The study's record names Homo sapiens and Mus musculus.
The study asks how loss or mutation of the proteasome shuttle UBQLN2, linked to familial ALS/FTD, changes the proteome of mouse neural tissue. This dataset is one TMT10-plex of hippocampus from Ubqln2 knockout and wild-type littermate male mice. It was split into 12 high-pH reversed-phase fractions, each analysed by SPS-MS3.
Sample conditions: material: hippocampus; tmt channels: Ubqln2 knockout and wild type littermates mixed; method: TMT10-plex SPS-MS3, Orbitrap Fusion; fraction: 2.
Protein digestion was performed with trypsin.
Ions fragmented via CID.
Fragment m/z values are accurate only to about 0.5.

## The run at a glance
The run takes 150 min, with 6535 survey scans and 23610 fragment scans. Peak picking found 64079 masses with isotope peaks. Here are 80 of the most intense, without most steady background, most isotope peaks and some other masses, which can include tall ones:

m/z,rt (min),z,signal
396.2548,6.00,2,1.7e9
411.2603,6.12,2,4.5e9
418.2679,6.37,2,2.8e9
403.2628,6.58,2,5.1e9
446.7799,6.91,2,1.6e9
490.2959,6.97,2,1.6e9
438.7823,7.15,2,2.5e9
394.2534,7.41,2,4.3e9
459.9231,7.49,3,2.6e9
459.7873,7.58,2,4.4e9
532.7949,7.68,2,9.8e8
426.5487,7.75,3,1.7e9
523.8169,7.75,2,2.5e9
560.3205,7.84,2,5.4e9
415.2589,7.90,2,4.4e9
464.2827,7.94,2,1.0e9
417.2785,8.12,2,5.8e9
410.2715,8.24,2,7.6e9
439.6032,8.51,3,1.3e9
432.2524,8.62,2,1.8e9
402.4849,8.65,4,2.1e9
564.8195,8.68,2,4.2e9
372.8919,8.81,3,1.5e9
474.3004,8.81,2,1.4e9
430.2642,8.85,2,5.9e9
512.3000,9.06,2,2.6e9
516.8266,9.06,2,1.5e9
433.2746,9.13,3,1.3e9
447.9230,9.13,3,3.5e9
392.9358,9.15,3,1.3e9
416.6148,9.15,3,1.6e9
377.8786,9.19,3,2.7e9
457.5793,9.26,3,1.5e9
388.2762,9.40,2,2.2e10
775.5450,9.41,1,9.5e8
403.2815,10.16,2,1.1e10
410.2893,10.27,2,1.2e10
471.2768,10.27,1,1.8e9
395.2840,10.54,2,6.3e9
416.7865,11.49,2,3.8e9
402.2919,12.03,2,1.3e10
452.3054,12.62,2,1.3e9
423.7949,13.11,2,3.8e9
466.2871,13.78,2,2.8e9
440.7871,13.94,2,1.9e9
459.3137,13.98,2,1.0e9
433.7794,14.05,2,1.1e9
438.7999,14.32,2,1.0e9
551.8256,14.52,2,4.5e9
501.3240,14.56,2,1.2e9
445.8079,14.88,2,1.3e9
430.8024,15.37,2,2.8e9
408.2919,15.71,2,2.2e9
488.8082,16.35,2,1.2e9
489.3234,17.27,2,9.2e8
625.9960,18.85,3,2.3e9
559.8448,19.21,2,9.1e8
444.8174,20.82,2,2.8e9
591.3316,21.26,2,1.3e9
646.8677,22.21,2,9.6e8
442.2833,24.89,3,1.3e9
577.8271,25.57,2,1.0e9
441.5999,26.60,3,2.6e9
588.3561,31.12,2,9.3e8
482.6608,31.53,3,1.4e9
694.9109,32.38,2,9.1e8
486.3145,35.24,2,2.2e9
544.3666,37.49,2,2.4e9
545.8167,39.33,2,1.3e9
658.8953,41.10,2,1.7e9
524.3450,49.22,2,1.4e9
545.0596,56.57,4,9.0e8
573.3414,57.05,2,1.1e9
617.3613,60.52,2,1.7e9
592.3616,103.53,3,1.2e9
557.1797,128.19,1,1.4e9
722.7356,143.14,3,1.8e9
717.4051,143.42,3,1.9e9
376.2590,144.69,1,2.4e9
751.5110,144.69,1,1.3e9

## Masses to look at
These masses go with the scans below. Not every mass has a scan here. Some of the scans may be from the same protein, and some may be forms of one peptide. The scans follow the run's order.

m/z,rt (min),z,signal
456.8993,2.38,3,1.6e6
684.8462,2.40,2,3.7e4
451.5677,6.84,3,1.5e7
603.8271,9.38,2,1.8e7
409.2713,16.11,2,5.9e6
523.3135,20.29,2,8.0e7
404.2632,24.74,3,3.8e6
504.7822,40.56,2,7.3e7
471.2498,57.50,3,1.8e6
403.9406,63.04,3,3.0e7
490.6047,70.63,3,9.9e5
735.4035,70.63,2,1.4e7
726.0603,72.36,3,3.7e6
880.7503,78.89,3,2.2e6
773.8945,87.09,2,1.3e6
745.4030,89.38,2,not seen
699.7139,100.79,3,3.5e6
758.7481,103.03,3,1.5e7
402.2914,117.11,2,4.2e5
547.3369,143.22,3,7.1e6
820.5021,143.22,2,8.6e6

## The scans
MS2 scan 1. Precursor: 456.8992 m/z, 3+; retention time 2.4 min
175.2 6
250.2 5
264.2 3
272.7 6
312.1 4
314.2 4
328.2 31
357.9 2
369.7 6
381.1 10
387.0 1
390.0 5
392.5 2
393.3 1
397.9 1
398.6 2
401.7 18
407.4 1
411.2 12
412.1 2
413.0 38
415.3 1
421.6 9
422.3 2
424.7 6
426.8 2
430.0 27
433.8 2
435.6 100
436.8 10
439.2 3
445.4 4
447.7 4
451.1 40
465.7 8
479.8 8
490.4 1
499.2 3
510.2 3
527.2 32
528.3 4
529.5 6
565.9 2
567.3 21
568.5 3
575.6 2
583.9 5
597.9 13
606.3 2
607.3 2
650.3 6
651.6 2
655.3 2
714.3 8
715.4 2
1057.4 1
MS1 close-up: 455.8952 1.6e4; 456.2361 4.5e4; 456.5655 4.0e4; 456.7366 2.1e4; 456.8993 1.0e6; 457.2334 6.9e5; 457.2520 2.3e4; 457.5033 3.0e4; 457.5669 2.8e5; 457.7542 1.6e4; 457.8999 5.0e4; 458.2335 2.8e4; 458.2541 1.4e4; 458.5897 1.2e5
Best candidate: [+229.1629]-C[+57.0215]HQM[+15.9949]GVVHR
Conf.: near certain
Matched peaks: 175.2 y1 | 264.2 b2^2+ | 312.1 y2 | 328.2 b3^2+ | 390.0 b1 | 401.7 b4^2+ | 411.2 y3 | 412.1 y3 iso1 | 430.0 b5^2+ | 451.1 parent-H2O^3+ | 479.8 b6^2+ | 499.2 a2 | 510.2 y4 | 527.2 b2 | 528.3 b2 iso1 | 529.5 b7^2+ | 567.3 y5 | 597.9 b8^2+ | 655.3 b3 | 714.3 y6 | 715.4 y6 iso1

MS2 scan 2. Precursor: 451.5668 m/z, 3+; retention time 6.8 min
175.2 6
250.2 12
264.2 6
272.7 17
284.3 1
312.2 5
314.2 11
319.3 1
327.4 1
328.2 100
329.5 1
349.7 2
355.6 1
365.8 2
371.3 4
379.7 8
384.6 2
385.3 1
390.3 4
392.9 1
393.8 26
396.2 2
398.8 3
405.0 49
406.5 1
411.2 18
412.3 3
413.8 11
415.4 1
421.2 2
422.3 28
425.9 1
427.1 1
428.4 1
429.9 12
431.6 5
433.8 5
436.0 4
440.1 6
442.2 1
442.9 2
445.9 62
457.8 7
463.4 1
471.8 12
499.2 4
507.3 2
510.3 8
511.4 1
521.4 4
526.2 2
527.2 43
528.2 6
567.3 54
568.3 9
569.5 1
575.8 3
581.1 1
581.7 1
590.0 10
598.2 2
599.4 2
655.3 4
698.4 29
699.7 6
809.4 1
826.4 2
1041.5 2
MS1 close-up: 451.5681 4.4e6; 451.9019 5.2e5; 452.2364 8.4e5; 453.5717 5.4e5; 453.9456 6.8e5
Against scan 1, the neutral mass is about 16.00 Da lighter. The peaks in common include that scan's b2^2+, b3, b3^2+, y1, y2, y3, y4 and y5. Moved by the same mass, divided by the ion's charge: scan 1's b5^2+ to 422.3, b6^2+ to 471.8, b7^2+ to 521.4, b8^2+ to 590.0, y6 to 698.4.
Best candidate: [+229.1629]-C[+57.0215]HQMGVVHR
Conf.: near certain
Matched peaks: 175.2 y1 | 264.2 b2^2+ | 312.2 y2 | 328.2 b3^2+ | 349.7 y6^2+ | 390.3 b1 | 393.8 b4^2+ or b8^3+ | 411.2 y3 | 412.3 y3 iso1 | 422.3 b5^2+ | 445.9 parent-H2O^3+ | 471.8 b6^2+ | 499.2 a2 | 510.3 y4 | 511.4 y4 iso1 | 521.4 b7^2+ | 527.2 b2 | 528.2 b2 iso1 | 567.3 y5 | 568.3 y5 iso1 | 590.0 b8^2+ | 655.3 b3 | 698.4 y6 | 1041.5 b7

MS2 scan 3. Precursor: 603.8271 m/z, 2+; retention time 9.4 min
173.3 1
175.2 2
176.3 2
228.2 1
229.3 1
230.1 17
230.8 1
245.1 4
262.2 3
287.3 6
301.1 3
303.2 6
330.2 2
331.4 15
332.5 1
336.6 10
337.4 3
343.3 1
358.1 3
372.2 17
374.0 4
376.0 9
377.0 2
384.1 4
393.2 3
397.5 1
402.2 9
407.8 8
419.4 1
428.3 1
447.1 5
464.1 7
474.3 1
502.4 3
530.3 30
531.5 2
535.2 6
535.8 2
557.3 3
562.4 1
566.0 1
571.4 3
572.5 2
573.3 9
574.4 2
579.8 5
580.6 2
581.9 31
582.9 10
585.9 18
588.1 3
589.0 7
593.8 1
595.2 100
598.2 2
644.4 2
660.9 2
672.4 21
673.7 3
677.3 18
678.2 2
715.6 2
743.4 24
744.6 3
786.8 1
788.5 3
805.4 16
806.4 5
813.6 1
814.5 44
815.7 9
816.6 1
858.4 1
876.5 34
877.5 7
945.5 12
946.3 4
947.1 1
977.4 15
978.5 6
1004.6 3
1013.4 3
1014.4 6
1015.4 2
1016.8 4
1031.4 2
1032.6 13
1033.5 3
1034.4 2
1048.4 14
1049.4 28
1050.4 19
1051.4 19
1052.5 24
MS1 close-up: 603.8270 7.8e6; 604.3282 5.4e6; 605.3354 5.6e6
Best candidate: [+229.1629]-TAQAAAAMSR
Conf.: near certain
Matched peaks: 175.2 y1 | 245.1 y2-NH3 | 262.2 y2 | 303.2 a1 | 331.4 b1 | 393.2 y3 | 402.2 b2 | 447.1 y4-NH3 | 464.1 y4 | 502.4 a3 | 530.3 b3 | 573.3 a4 | 595.2 parent-H2O^2+ | 672.4 b5 | 677.3 y7 | 678.2 y7 iso1 | 743.4 b6 | 744.6 b6 iso1 | 788.5 y8-NH3 | 805.4 y8 | 806.4 y8 iso1 | 814.5 b7 | 876.5 y9 | 877.5 y9 iso1 | 945.5 b8 | 946.3 b8 iso1 | 1004.6 a9 | 1032.6 b9 | 1033.5 b9 iso1

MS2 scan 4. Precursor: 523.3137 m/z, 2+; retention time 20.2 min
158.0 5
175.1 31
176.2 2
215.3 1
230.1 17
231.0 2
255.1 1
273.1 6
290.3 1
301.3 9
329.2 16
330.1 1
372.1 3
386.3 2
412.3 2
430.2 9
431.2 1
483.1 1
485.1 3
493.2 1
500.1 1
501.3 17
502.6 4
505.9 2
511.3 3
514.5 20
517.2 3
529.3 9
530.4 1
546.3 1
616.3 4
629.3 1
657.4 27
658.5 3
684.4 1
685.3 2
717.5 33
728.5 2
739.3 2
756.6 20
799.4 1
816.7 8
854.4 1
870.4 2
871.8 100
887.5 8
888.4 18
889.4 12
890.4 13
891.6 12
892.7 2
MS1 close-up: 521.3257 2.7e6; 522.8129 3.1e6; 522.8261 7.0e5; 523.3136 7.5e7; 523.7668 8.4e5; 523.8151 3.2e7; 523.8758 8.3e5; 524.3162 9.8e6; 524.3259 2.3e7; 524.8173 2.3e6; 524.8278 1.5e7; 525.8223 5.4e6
Best candidate: [+229.1629]-VTVQVDR
Conf.: near certain
Matched peaks: 158.0 y1-NH3 | 175.1 y1 | 273.1 y2-NH3 | 301.3 a1 | 329.2 b1 | 372.1 y3-NH3 | 430.2 b2 | 431.2 b2 iso1 | 501.3 a3 | 511.3 b3-H2O | 514.5 parent-H2O^2+ | 517.2 y4 | 529.3 b3 | 530.4 b3 iso1 | 616.3 y5 | 657.4 b4 | 658.5 b4 iso1 | 717.5 y6 | 756.6 b5

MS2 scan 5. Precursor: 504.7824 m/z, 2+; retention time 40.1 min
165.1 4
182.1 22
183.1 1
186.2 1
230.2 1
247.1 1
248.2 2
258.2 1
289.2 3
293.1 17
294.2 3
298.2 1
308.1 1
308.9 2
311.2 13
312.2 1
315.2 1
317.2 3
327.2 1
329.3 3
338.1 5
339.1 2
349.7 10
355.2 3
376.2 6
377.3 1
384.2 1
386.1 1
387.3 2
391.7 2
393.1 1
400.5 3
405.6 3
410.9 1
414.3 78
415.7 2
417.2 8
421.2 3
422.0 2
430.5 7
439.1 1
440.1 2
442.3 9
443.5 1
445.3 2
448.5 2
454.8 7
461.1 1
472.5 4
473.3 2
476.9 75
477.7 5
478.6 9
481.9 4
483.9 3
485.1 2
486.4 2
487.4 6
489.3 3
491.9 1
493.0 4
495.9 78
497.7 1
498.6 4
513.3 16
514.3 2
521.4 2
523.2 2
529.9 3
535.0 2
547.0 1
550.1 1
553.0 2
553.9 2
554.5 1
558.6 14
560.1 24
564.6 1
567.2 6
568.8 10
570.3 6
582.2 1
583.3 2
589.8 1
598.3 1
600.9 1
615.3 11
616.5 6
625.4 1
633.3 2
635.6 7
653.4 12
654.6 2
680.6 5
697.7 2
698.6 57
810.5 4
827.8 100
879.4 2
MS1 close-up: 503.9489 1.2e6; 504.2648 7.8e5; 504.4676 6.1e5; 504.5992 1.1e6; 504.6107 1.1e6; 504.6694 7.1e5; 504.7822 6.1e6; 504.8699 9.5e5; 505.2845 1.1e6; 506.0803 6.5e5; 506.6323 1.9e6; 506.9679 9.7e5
Best candidate: [+229.1629]-VLAGQEY
Conf.: near certain
Matched peaks: 182.1 y1 | 293.1 y2-H2O | 311.2 y2 | 329.3 b1 | 414.3 a2 | 421.2 y3-H2O | 442.3 b2 | 443.5 b2 iso1 | 495.9 parent-H2O^2+ | 513.3 b3 | 514.3 b3 iso1 | 567.2 y5 | 570.3 b4 | 698.6 b5 | 810.5 b6-NH3

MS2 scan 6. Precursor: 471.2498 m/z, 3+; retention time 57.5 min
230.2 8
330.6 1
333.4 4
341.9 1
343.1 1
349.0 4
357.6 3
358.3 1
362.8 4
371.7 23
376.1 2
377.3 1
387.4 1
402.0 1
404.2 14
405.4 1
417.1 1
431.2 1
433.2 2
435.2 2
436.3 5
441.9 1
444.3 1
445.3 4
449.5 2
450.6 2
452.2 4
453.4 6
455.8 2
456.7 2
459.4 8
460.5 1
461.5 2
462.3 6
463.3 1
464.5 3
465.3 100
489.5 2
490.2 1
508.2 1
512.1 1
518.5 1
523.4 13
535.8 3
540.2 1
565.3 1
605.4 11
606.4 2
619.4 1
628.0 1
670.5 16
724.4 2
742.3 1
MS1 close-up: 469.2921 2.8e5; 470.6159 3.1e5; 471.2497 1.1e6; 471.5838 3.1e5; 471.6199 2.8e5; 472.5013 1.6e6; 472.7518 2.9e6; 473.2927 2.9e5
Best candidate: no confident match

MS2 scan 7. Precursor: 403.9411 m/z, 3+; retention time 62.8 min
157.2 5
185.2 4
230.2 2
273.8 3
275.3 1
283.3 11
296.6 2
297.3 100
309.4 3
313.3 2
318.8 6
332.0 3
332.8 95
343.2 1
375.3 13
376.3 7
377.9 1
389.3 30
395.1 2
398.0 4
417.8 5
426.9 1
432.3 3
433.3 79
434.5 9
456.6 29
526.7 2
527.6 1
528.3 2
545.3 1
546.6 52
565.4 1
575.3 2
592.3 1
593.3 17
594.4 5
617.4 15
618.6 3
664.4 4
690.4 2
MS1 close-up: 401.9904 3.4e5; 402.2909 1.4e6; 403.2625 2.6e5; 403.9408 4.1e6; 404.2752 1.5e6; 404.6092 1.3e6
Best candidate: [+229.1629]-ILHALGK[+229.1629]
Conf.: toss-up
Close rivals: [+229.1629]-ILHAIGK[+229.1629] [toss-up]
Matched peaks (top candidate): 273.8 y3^2+ | 297.3 b3^2+ | 309.4 y4^2+ | 332.8 b4^2+ | 389.3 b5^2+ | 417.8 b6^2+ | 433.3 y2 | 575.3 b3-H2O | 593.3 b3 | 594.4 b3 iso1 | 617.4 y4 | 618.6 y4 iso1 | 664.4 b4

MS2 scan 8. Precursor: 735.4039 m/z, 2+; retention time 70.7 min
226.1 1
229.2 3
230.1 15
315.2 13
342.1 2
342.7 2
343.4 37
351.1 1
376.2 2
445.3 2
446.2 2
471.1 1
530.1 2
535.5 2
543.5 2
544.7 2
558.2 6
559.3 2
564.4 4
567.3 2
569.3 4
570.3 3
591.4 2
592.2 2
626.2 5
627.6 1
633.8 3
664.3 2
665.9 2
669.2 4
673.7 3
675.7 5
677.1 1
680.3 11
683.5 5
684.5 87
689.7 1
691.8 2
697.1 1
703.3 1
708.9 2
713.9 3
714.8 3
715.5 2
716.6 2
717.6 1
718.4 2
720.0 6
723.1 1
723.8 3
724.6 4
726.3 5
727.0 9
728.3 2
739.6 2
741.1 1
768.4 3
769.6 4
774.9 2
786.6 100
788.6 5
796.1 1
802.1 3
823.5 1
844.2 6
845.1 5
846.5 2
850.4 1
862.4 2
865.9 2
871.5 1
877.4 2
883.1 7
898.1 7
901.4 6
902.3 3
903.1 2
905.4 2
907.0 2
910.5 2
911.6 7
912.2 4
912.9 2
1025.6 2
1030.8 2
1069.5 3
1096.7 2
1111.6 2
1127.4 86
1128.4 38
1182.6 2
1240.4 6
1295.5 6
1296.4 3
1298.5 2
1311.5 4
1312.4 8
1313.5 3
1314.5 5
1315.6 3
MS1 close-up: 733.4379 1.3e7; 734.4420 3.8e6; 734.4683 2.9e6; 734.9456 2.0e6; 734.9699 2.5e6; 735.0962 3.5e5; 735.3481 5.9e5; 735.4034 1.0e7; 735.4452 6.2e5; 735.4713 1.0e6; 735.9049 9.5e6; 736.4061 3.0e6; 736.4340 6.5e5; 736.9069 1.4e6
Best candidate: [+229.1629]-LPEDC[+57.0215]PQLLR
Conf.: near certain
Matched peaks: 315.2 a1 | 343.4 b1 | 569.3 b3 | 626.2 y5 | 684.5 b4 | 786.6 y6 | 844.2 b5 | 901.4 y7 | 902.3 y7 iso1 | 1069.5 b7 | 1127.4 y9 | 1128.4 y9 iso1 | 1295.5 b9 | 1296.4 b9 iso1

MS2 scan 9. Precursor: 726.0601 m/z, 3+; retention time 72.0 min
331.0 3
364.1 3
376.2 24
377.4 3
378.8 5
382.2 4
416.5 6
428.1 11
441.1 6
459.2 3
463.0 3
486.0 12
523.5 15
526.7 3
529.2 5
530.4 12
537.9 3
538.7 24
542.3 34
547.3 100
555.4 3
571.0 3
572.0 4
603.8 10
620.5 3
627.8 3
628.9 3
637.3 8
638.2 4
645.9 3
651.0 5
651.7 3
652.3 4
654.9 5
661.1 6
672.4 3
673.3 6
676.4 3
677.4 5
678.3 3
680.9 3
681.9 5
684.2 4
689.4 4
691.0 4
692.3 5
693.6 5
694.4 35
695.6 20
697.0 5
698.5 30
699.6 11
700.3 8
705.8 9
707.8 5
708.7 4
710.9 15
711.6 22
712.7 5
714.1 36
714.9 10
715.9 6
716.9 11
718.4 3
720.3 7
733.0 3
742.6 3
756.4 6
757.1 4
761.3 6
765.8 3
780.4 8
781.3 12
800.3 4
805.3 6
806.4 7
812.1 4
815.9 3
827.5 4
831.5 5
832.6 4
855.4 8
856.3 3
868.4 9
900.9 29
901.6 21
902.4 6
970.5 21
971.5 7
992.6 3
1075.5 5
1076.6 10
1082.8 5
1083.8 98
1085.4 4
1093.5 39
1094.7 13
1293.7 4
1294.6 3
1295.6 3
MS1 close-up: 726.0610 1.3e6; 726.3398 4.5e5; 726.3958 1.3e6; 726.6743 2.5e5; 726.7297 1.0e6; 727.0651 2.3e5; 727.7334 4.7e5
Best candidate: [+229.1629]-ATQPEVDLPQSSGNFK[+229.1629]
Conf.: near certain
Matched peaks: 376.2 y1 | 486.0 b7^2+ | 523.5 y2 | 530.4 b3 | 538.7 y8-NH3^2+ or y8-H2O^2+ | 542.3 b8^2+ | 547.3 y8^2+ | 603.8 y9^2+ | 637.3 y3 | 638.2 y3 iso1 | 694.4 y4 | 698.5 b11^2+ | 710.9 y11^2+ | 756.4 b5 | 781.3 y5 | 855.4 b6 | 856.3 b6 iso1 | 868.4 y6 | 900.9 b15^2+ | 970.5 b7 | 971.5 b7 iso1 | 1083.8 b8 | 1093.5 y8 | 1094.7 y8 iso1

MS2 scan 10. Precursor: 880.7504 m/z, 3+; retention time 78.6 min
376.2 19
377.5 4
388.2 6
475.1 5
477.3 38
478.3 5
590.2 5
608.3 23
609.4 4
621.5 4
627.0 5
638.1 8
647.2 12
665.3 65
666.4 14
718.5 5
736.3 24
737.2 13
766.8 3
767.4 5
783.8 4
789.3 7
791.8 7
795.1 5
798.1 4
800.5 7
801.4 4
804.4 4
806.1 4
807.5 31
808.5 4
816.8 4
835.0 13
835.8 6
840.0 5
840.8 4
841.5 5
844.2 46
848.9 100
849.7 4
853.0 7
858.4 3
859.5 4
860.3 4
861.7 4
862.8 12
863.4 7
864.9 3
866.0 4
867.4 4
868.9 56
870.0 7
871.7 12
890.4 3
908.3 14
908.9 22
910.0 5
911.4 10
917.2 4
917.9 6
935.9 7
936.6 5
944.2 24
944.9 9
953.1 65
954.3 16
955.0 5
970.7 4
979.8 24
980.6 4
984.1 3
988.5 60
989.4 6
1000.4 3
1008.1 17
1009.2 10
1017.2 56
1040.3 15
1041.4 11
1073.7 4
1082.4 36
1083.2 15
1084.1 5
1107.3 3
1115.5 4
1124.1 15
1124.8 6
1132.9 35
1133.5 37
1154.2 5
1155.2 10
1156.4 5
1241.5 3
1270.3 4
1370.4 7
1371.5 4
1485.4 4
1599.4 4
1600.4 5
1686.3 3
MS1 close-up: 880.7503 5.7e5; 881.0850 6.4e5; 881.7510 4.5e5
Best candidate: [+229.1629]-SASYC[+57.0215]LENSEDNSFAAGMTK[+229.1629]
Conf.: near certain
Matched peaks: 376.2 y1 | 388.2 b2 | 475.1 b3 | 477.3 y2 | 478.3 y2 iso1 | 608.3 y3 | 609.4 y3 iso1 | 647.2 y4-H2O | 665.3 y4 | 666.4 y4 iso1 | 736.3 y5 | 737.2 y5 iso1 | 807.5 y6 | 808.5 y6 iso1 | 835.0 b13-H2O^2+ | 844.2 b13^2+ | 908.3 b14-H2O^2+ | 911.4 b6 | 953.1 b15^2+ | 988.5 b16^2+ | 1008.1 b17-H2O^2+ | 1017.2 b17^2+ | 1040.3 b7 | 1082.4 b18^2+ | 1124.1 b19-H2O^2+ | 1132.9 b19^2+ | 1241.5 b9

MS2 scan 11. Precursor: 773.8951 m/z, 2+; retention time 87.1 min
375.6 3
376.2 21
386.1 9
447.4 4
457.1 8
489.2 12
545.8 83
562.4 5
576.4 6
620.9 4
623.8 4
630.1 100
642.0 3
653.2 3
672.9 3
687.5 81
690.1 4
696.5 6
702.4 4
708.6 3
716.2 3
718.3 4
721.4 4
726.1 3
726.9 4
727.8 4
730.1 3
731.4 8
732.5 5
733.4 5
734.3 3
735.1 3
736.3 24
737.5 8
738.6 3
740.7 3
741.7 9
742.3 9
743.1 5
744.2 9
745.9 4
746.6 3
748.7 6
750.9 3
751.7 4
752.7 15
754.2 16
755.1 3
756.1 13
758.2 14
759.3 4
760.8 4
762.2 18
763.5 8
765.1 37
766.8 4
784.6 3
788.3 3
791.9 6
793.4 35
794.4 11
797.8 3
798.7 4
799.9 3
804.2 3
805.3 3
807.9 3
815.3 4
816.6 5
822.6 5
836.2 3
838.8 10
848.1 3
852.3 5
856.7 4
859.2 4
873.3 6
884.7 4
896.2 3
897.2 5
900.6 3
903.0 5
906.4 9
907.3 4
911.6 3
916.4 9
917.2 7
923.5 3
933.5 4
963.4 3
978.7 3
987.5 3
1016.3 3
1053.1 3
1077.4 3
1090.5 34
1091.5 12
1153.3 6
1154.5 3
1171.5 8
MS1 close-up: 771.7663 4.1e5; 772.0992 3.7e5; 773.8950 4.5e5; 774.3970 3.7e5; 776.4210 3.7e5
Best candidate: [+42.0106]-MDPAPSLGC[+57.0215]SLK[+229.1629]
Conf.: near certain
Matched peaks: 376.2 y1 | 386.1 b3 | 457.1 b4 | 489.2 y2 | 545.8 y8^2+ | 576.4 y3 | 630.1 y10^2+ | 687.5 y11^2+ | 718.3 y4-H2O | 736.3 y4 | 737.5 y4 iso1 | 754.2 b7 | 755.1 b7 iso1 | 765.1 parent-H2O^2+ | 793.4 y5 | 794.4 y5 iso1 | 906.4 y6 | 907.3 y6 iso1 | 1090.5 y8 | 1091.5 y8 iso1 | 1171.5 b11

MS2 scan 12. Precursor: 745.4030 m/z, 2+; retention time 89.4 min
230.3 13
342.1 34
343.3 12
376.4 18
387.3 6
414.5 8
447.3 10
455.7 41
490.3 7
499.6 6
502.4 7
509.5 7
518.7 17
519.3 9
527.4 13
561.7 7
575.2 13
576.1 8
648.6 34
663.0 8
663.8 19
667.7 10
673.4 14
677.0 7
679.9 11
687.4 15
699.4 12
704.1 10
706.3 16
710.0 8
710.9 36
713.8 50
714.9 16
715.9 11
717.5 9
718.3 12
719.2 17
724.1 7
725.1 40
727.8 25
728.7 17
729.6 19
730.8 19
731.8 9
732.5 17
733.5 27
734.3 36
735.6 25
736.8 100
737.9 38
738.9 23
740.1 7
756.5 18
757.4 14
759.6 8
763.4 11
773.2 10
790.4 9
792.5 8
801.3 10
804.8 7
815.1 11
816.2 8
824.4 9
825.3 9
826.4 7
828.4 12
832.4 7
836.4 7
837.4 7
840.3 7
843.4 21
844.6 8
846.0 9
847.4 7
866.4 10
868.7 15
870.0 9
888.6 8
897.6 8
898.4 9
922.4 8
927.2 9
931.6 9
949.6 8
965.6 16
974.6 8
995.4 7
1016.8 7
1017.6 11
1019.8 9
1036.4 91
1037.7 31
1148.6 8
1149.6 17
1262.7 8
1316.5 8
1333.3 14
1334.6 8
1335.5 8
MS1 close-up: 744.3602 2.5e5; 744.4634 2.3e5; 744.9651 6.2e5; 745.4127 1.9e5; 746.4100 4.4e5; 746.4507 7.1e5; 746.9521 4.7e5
Best candidate: no confident match

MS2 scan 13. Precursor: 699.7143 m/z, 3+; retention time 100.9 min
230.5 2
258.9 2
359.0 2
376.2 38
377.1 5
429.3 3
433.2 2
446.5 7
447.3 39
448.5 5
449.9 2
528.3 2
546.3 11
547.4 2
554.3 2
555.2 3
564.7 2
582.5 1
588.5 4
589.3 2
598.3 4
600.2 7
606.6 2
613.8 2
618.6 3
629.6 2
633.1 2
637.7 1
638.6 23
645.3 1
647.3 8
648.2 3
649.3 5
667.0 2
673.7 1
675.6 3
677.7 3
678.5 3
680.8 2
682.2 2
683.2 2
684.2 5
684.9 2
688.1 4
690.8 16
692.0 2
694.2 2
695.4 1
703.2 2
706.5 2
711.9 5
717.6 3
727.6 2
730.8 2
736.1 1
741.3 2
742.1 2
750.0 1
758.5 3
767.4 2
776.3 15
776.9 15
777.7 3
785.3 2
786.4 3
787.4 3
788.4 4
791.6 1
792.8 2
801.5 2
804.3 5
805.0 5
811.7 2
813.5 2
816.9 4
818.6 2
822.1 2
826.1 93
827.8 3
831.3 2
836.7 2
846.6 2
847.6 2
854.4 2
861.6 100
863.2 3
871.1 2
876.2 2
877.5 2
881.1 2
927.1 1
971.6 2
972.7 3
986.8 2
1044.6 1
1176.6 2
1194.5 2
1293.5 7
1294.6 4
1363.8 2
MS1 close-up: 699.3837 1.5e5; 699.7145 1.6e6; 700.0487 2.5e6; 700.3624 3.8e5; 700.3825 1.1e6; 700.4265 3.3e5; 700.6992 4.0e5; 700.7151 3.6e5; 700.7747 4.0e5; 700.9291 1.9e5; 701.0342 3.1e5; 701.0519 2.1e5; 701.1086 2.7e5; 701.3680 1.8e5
Best candidate: [+229.1629]-EPVQYFNSVEEVAK[+229.1629]
Conf.: near certain
Matched peaks: 376.2 y1 | 377.1 y1 iso1 | 447.3 y2 | 448.5 y2 iso1 | 546.3 y3 | 547.4 y3 iso1 | 555.2 b3 | 638.6 b9-H2O^2+ or b9-NH3^2+ | 647.3 b9^2+ | 711.9 b10^2+ | 776.3 b11^2+ | 786.4 y5-H2O | 804.3 y5 | 826.1 b12^2+ | 861.6 b13^2+ | 1194.5 b8

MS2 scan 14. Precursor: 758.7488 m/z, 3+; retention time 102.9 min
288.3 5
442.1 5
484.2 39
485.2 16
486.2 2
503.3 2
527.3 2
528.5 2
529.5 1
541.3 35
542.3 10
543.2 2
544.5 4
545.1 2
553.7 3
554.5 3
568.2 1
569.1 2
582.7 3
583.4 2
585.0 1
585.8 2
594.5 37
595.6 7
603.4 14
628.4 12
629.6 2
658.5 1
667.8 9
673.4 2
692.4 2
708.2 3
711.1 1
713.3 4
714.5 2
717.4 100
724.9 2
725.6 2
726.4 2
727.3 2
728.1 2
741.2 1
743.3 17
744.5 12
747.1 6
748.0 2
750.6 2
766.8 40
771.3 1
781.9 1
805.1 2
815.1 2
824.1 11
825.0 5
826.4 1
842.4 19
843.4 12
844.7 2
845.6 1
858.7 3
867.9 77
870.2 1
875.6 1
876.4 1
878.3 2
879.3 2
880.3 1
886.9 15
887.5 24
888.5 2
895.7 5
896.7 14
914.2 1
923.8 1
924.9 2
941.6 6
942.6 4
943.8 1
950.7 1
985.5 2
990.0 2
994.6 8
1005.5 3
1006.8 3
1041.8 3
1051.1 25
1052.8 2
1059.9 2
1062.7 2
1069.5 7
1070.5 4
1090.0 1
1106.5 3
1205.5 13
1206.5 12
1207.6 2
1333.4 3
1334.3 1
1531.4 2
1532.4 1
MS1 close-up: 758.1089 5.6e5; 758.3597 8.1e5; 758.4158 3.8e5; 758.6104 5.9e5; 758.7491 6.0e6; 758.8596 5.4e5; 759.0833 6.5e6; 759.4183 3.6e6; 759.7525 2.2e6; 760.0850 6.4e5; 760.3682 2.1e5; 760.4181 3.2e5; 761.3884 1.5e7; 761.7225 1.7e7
Best candidate: [+229.1629]-GNALQYETVQVVDSGPVLR
Conf.: near certain
Matched peaks: 288.3 y2 | 484.2 y4 | 485.2 y4 iso1 | 541.3 y5 | 542.3 y5 iso1 | 594.5 b9-H2O^2+ | 603.4 b9^2+ | 628.4 y6 | 629.6 y6 iso1 | 667.8 b10^2+ | 713.3 b5 | 714.5 b5 iso1 | 743.3 y7 | 766.8 b12^2+ | 824.1 b13^2+ | 842.4 y8 | 843.4 y8 iso1 | 867.9 b14^2+ | 886.9 b15-H2O^2+ | 941.6 y9 | 942.6 y9 iso1 | 994.6 y18^2+ | 1005.5 b7 | 1069.5 y10 | 1070.5 y10 iso1 | 1106.5 b8 | 1205.5 b9 | 1206.5 b9 iso1

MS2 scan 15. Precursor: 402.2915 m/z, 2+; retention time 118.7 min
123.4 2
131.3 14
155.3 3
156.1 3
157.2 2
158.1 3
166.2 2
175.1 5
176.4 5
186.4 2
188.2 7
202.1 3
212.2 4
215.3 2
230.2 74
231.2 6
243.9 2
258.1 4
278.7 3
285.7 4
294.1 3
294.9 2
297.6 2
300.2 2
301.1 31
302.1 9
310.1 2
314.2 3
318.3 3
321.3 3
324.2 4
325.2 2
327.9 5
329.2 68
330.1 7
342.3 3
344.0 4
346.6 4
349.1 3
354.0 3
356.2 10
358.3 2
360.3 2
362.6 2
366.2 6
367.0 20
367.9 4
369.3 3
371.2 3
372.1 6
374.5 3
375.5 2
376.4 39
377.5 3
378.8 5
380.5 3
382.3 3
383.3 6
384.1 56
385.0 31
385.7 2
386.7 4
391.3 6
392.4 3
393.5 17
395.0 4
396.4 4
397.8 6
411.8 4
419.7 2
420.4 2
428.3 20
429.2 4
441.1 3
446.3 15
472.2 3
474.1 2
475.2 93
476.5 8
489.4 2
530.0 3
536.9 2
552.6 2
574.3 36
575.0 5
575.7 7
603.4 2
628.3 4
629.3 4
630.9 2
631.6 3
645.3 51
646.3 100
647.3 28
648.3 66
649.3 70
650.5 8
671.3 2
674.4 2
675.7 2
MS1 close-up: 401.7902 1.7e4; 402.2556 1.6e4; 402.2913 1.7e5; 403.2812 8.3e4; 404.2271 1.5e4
Best candidate: none found

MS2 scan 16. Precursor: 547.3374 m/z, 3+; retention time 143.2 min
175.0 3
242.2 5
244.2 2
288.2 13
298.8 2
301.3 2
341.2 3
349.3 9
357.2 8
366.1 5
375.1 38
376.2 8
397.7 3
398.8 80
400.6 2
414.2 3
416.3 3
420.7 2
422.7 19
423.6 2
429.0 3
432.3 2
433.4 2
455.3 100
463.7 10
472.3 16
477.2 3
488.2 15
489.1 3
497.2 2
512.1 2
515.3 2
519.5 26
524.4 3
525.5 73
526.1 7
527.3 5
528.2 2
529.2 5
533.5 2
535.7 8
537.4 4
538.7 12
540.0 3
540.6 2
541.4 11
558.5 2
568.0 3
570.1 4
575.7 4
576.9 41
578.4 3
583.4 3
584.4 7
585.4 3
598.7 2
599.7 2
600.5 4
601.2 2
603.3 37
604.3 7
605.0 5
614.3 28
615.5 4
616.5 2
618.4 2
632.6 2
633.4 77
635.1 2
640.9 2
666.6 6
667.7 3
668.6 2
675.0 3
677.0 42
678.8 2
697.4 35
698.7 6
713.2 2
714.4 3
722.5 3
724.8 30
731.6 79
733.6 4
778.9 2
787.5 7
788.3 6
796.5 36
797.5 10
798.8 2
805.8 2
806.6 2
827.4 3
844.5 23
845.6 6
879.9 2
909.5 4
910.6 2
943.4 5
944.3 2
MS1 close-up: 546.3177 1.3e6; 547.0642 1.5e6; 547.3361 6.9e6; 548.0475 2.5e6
Best candidate: [+229.1629]-SVPAIVLQDLSLR
Conf.: near certain
Matched peaks: 175.0 y1 | 288.2 y2 | 349.3 b5^2+ | 357.2 y3-H2O or y6-H2O^2+ | 366.1 y6^2+ | 375.1 y3 | 376.2 y3 iso1 | 398.8 b6^2+ | 416.3 b2 | 422.7 y7^2+ | 455.3 b7^2+ | 463.7 y8-NH3^2+ or y8-H2O^2+ | 472.3 y8^2+ | 488.2 y4 | 489.1 y4 iso1 | 519.5 b8^2+ | 541.4 parent-H2O^3+ | 576.9 b9^2+ | 584.4 b4 | 603.3 y5 | 604.3 y5 iso1 | 633.4 b10^2+ | 677.0 b11^2+ | 697.4 b5 | 796.5 b6 | 797.5 b6 iso1 | 844.5 y7 | 845.6 y7 iso1

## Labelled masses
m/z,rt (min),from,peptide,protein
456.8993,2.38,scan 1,[+229.1629]-C[+57.0215]HQM[+15.9949]GVVHR,Camk2a (or a close relative)
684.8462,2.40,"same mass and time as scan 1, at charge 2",[+229.1629]-C[+57.0215]HQM[+15.9949]GVVHR,Camk2a (or a close relative)
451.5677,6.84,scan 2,[+229.1629]-C[+57.0215]HQMGVVHR,Camk2a (or a close relative)
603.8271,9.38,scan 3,[+229.1629]-TAQAAAAMSR,Galk1
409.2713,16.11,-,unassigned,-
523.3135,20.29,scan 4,[+229.1629]-VTVQVDR,Plxna4
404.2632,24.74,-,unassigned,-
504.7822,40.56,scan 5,[+229.1629]-VLAGQEY,Camk2a
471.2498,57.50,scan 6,unassigned,-
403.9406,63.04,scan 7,[+229.1629]-ILHALGK[+229.1629] (I or L uncertain),Maob (or a close relative)
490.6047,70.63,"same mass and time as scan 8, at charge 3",[+229.1629]-LPEDC[+57.0215]PQLLR,Plxna4
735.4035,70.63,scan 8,[+229.1629]-LPEDC[+57.0215]PQLLR,Plxna4
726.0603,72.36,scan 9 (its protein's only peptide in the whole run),[+229.1629]-ATQPEVDLPQSSGNFK[+229.1629],Sharpin (rests on one peptide)
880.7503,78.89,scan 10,[+229.1629]-SASYC[+57.0215]LENSEDNSFAAGMTK[+229.1629],Garem1
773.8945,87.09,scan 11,[+42.0106]-MDPAPSLGC[+57.0215]SLK[+229.1629],Garem1
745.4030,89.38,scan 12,unassigned,-
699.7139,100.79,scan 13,[+229.1629]-EPVQYFNSVEEVAK[+229.1629],Garem1
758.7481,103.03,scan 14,[+229.1629]-GNALQYETVQVVDSGPVLR,Plxna4
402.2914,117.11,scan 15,unassigned,-
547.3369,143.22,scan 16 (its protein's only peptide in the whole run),[+229.1629]-SVPAIVLQDLSLR,Syt12 (rests on one peptide)
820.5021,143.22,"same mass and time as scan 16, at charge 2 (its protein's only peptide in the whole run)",[+229.1629]-SVPAIVLQDLSLR,Syt12 (rests on one peptide)

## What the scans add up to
- Scans 1, 2 and 5: 2 peptides of Calcium/calmodulin-dependent protein kinase type II subunit alpha (Camk2a, P11798). These scans cover residues 33-39 and 126-134 of its 478 residues. 1 of the peptides could also come from a close relative.
- Scans 4, 8 and 14: 3 peptides of Plexin-A4 (Plxna4, Q80UG2). These scans cover residues 464-482, 696-705 and 1018-1024 of its 1893 residues.
- Scans 10, 11 and 13: 3 peptides of GRB2-associated and regulator of MAPK protein (Garem1, Q3UFT3). These scans cover residues 1-12, 101-114 and 698-717 of its 876 residues.